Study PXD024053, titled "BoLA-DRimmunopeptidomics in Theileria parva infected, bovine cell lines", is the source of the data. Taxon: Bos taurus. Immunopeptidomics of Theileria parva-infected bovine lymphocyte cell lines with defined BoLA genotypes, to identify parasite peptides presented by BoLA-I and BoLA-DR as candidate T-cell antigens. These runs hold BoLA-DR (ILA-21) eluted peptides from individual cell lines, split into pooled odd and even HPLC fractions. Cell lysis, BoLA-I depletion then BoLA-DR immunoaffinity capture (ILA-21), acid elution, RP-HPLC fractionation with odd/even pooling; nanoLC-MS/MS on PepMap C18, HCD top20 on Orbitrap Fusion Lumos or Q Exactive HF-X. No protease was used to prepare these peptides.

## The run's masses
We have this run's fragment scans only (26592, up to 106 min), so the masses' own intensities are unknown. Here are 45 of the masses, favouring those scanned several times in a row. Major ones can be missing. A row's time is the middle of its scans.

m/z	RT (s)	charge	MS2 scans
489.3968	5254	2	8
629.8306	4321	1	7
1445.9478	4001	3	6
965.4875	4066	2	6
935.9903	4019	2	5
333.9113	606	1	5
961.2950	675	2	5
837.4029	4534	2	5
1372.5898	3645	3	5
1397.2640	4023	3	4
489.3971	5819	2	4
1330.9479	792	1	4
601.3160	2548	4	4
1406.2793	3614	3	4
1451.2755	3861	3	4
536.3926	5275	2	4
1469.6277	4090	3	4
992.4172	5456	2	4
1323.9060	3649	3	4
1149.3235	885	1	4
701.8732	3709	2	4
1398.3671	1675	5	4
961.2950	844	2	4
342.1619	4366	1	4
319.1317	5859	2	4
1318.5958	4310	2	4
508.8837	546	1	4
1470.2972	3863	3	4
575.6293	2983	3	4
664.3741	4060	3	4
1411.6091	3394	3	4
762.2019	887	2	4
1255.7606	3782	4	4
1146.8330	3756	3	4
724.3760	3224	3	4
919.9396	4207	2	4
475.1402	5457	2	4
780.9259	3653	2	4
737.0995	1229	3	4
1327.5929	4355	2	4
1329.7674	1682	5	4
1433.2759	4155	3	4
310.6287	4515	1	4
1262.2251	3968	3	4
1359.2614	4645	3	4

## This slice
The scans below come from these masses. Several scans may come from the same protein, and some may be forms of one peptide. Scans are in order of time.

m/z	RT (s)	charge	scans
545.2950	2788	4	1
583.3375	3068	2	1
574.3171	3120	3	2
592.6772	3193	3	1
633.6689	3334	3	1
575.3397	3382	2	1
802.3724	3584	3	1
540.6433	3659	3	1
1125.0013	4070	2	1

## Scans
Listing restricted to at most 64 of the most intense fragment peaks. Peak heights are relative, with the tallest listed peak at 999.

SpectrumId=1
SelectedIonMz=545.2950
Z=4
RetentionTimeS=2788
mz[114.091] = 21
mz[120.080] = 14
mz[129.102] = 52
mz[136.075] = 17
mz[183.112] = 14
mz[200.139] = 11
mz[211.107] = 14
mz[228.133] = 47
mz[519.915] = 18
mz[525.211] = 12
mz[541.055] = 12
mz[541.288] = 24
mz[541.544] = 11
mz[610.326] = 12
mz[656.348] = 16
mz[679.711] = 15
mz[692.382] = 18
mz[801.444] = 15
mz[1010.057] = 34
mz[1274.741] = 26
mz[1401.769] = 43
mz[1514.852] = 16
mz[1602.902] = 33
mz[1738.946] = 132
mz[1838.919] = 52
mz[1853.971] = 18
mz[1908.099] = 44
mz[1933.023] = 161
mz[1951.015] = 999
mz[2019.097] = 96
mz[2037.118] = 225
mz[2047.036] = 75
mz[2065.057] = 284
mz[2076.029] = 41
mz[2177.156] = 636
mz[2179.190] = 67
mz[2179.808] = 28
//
Suggested sequence: INPDHSIIETLRQKAEADK
Reliability: fairly confident, 90%
Source protein: Heat shock protein HSP 90-alpha (HSP90AA1, Q76LV2)
Ions assigned: 129.10 (y_1-H2O), 200.14 (a_2), 211.11 (b_2-NH3), 228.13 (b_2), 692.38 (y_12-H2O++), 801.44 (y_14++), 1401.77 (y_12), 1514.85 (y_13), 1738.95 (y_15), 1853.97 (y_16), 1933.02 (y_17-H2O), 1951.02 (y_17), 2047.04 (y_18-H2O), 2065.06 (y_18)

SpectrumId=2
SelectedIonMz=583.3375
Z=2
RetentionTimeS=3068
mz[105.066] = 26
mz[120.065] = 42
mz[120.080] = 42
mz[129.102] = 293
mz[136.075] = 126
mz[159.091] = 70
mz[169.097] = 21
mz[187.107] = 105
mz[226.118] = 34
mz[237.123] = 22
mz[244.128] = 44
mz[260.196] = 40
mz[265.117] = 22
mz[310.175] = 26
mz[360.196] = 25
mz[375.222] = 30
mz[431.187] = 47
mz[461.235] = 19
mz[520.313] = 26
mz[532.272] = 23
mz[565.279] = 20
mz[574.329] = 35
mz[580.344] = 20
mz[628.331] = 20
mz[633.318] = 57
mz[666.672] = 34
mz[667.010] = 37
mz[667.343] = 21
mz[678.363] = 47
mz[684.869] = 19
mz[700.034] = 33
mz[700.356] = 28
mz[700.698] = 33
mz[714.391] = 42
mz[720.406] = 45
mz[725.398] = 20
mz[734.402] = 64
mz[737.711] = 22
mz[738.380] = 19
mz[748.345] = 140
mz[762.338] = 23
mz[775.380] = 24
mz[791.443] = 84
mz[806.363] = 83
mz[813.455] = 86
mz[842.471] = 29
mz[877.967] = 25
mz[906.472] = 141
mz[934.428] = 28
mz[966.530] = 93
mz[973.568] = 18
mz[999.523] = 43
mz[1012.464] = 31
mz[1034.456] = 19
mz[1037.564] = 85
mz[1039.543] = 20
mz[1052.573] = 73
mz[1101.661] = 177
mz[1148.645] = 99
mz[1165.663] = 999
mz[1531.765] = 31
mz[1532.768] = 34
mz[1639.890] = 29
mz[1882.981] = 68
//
Suggested sequence: KAFAM[+15.9949]IIDKL
Reliability: fairly confident, 90%
Source protein: Poly(rC)-binding protein 1 (PCBP1, Q5E9A3)
Ions assigned: 120.08 (immonium F), 260.20 (y_2), 375.22 (y_3), 565.28 (b_5), 574.33 (prec-H2O++), 678.36 (b_6), 791.44 (b_7), 842.47 (b_8-CH4SO), 906.47 (b_8), 966.53 (y_8), 973.57 (y_9-CH4SO), 1037.56 (y_9), 1165.66 (prec)

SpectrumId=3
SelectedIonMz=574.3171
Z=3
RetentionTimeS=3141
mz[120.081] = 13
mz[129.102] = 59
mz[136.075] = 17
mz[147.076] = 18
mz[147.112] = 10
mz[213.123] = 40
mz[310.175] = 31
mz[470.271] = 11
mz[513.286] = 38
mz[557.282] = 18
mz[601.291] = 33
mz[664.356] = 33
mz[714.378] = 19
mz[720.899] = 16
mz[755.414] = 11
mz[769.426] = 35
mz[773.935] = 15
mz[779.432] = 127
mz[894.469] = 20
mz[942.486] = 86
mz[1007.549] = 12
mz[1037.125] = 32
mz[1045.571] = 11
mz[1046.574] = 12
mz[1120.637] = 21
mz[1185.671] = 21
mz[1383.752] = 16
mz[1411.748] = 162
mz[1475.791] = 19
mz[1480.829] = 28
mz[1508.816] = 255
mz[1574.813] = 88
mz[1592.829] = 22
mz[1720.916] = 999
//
Suggested sequence: RSEIDLLDIRAEYK
Reliability: fairly confident, 90%
Source protein: Annexin A11 (ANXA11, P27214)
Ions assigned: 129.10 (y_1-H2O), 136.08 (immonium Y), 147.08 (y_2-NH3++), 147.11 (y_1), 310.18 (y_2), 470.27 (internal IRAE), 601.29 (b_5), 714.38 (b_6), 779.43 (y_6), 894.47 (y_7), 942.49 (b_8), 1007.55 (y_8), 1120.64 (y_9), 1383.75 (a_12), 1411.75 (b_12), 1574.81 (b_13), 1720.92 (prec)

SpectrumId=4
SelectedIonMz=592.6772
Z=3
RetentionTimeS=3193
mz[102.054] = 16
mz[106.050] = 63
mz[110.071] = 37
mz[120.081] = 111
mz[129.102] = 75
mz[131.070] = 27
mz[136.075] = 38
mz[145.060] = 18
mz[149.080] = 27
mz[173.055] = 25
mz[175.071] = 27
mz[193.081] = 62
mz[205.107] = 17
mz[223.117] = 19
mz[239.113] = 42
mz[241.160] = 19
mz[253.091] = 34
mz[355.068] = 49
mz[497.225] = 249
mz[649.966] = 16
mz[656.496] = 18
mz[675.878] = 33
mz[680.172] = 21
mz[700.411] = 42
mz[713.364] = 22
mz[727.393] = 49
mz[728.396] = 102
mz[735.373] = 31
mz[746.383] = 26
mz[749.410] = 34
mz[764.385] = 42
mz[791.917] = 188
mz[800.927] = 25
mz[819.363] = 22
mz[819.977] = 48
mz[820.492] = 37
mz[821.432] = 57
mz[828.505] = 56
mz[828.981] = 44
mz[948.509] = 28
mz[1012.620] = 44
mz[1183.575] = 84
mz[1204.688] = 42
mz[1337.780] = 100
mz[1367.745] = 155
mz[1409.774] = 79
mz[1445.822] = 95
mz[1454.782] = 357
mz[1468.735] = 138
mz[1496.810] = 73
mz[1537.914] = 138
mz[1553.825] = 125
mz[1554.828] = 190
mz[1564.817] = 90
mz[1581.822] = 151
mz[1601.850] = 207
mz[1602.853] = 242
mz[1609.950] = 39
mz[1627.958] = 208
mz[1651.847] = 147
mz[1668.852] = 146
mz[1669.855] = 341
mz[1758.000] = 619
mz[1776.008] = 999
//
Suggested sequence: HTISPLDLAKLNQVAR
Reliability: fairly confident, 90%
Source protein: Poly(rC)-binding protein 1 (PCBP1, Q5E9A3)
Ions assigned: 110.07 (immonium H), 239.11 (b_2), 700.41 (y_6), 746.38 (b_7-H2O), 764.39 (b_7), 819.98 (y_15++), 828.51 (y_7), 948.51 (b_9), 1012.62 (y_9), 1337.78 (y_12), 1537.91 (y_14), 1776.01 (prec)

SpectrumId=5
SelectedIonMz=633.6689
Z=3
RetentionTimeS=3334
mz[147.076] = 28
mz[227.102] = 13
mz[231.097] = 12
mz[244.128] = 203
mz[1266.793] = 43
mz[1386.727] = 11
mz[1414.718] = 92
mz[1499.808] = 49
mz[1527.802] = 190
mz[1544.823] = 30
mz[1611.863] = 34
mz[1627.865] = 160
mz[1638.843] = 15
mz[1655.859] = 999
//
Suggested sequence: TAPEFRRWEVAALQPQ
Reliability: fairly confident, 90%
Source protein: Cytochrome b-c1 complex subunit 2, mitochondrial (UQCRC2, P23004)
Ions assigned: 147.08 (y_1), 227.10 (y_2-NH3), 244.13 (y_2), 1386.73 (a_12), 1414.72 (b_12), 1499.81 (a_13), 1527.80 (b_13), 1627.87 (a_14), 1638.84 (b_14-NH3), 1655.86 (b_14)

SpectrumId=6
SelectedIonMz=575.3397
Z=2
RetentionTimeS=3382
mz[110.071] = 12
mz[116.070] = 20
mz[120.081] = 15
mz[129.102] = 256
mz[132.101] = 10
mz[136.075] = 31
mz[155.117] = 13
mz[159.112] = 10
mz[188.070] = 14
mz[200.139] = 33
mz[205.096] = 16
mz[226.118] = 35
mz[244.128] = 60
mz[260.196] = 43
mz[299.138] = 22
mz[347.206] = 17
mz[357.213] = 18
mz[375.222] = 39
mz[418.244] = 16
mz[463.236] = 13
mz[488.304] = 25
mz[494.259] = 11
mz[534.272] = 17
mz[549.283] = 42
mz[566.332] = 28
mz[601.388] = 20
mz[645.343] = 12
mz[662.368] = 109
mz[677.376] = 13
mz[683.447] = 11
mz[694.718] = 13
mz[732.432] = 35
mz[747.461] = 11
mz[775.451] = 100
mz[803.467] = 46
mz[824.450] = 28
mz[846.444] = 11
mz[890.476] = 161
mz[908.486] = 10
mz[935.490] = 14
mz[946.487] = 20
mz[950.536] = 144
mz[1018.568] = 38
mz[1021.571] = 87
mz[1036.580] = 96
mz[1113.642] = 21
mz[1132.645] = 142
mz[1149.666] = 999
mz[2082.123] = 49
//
Compared with scan 2, the neutral mass is about 16.00 Da lighter. Recurring here: scan 2's y_2 and y_3. Shifted by that mass: scan 2's b_5 to 549.28, b_6 to 662.37, b_7 to 775.45, b_8 to 890.48, y_8 to 950.54.
Suggested sequence: KAFAMIIDKL
Reliability: confident, 99%
Source protein: Poly(rC)-binding protein 1 (PCBP1, Q5E9A3)
Ions assigned: 120.08 (immonium F), 132.10 (y_1), 200.14 (b_2), 260.20 (y_2), 347.21 (b_3), 357.21 (y_3-H2O), 375.22 (y_3), 418.24 (b_4), 463.24 (internal FAMI), 488.30 (y_4), 549.28 (b_5), 566.33 (prec-H2O++), 601.39 (y_5), 645.34 (b_6-NH3), 662.37 (b_6), 732.43 (y_6), 747.46 (a_7), 775.45 (b_7), 803.47 (y_7), 890.48 (b_8), 950.54 (y_8), 1018.57 (b_9), 1021.57 (y_9), 1149.67 (prec)

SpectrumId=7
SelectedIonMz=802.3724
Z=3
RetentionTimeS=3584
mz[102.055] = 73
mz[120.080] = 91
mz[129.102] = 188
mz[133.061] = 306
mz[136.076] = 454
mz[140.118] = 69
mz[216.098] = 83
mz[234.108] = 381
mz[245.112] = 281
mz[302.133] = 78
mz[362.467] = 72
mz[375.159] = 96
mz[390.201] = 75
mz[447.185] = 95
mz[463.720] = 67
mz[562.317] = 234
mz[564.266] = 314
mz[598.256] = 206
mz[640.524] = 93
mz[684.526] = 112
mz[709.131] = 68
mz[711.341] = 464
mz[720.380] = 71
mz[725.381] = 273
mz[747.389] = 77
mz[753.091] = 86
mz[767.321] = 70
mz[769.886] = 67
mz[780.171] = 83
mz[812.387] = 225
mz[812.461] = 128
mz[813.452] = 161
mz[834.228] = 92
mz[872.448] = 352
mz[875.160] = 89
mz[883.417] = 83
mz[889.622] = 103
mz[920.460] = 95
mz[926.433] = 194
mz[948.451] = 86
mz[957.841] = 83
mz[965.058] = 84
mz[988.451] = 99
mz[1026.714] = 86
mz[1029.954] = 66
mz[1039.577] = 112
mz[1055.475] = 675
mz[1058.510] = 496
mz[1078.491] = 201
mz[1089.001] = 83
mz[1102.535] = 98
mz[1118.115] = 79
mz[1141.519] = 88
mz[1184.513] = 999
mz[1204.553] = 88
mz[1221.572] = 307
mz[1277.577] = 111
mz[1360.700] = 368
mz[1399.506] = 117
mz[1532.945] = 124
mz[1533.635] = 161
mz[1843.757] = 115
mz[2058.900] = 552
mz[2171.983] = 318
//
Suggested sequence: RNPDDITNEEYGEFYKSLTN
Reliability: confident, 99%
Source protein: Heat shock protein HSP 90-alpha (HSP90AA1, Q76LV2)
Ions assigned: 102.06 (immonium E), 120.08 (immonium F), 133.06 (y_1), 136.08 (immonium Y), 216.10 (y_2-H2O), 234.11 (y_2), 463.72 (b_8++), 562.32 (y_5), 598.26 (b_5), 711.34 (b_6), 725.38 (y_6), 767.32 (b_13++), 812.39 (b_7), 872.45 (y_7), 926.43 (b_8), 1029.95 (b_17++), 1055.48 (b_9), 1058.51 (y_9), 1184.51 (b_10), 1204.55 (y_10-NH3), 1221.57 (y_10), 1533.64 (b_13), 1843.76 (b_15), 2058.90 (b_17), 2171.98 (b_18)

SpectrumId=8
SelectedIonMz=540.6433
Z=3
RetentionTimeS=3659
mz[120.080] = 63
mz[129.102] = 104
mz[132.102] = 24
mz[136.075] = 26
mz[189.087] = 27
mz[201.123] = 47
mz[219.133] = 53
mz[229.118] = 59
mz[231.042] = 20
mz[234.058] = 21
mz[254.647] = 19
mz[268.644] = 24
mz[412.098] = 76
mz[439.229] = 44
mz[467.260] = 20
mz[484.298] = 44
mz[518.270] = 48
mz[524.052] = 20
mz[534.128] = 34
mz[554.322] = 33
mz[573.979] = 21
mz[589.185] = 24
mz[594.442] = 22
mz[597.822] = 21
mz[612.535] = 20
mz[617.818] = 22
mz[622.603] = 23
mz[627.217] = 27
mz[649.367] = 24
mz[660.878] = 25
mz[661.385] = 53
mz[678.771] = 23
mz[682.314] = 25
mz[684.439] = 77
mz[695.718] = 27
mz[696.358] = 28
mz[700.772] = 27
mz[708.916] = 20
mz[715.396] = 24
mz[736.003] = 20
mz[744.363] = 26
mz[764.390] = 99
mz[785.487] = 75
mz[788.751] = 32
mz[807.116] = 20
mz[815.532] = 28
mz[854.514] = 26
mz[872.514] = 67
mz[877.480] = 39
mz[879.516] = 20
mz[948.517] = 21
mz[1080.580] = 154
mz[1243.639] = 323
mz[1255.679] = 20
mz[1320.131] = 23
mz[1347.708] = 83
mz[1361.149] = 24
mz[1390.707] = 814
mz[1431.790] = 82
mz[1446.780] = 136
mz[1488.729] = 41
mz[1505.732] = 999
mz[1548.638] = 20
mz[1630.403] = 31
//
Suggested sequence: HTISPLDLAKLNQVA
Reliability: fairly confident, 90%
Source protein: Poly(rC)-binding protein 1 (PCBP1, Q5E9A3)
Ions assigned: 268.64 (b_5++), 439.23 (b_4), 518.27 (b_5-H2O), 649.37 (b_6), 764.39 (b_7), 877.48 (b_8), 948.52 (b_9), 1431.79 (b_13)

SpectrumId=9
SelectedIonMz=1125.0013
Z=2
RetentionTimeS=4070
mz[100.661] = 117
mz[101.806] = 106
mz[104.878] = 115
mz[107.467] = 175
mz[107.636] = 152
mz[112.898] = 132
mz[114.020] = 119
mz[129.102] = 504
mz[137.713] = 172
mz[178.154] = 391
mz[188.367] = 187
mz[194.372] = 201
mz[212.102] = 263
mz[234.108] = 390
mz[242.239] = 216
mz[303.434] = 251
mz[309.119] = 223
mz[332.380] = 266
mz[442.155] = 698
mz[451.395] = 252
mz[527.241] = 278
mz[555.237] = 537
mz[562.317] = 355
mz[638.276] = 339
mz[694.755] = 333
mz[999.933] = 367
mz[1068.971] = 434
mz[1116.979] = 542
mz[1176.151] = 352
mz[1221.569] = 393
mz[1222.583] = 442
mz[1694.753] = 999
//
Relative to scan 7, the neutral mass is about 156.11 Da lighter. The peaks in common include that scan's y_2, y_5 and y_10. Shifted by that mass: that scan's b_5 to 442.16 (b_4 here), b_6 to 555.24 (b_5 here).
Suggested sequence: NPDDITNEEYGEFYKSLTN
Reliability: fairly confident, 90%
Source protein: Heat shock protein HSP 90-alpha (HSP90AA1, Q76LV2)
Ions assigned: 212.10 (b_2), 234.11 (y_2), 309.12 (b_3-H2O), 442.16 (b_4), 527.24 (a_5), 555.24 (b_5), 562.32 (y_5), 638.28 (b_6-H2O), 999.93 (b_17-NH3++), 1221.57 (y_10), 1222.58 (y_10 iso1), 1694.75 (y_14)

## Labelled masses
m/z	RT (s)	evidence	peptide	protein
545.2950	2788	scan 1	INPDHSIIETLRQKAEADK	HSP90AA1
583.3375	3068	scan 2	KAFAM[+15.9949]IIDKL	PCBP1
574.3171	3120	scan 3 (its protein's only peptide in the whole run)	RSEIDLLDIRAEYK	ANXA11 (rests on one peptide)
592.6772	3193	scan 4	HTISPLDLAKLNQVAR	PCBP1
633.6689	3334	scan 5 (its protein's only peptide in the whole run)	TAPEFRRWEVAALQPQ	UQCRC2 (rests on one peptide)
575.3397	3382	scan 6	KAFAMIIDKL	PCBP1
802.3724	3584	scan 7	RNPDDITNEEYGEFYKSLTN	HSP90AA1
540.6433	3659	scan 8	HTISPLDLAKLNQVA	PCBP1
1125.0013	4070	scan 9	NPDDITNEEYGEFYKSLTN	HSP90AA1

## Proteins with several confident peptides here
- Scans 1, 7 and 9: 3 peptides of Heat shock protein HSP 90-alpha (HSP90AA1, Q76LV2). These scans cover residues 300-319 and 637-655 of its 733 residues.
- Scans 2, 4, 6 and 8: 3 peptides of Poly(rC)-binding protein 1 (PCBP1, Q5E9A3). These scans cover residues 70-79 and 228-243 of its 356 residues.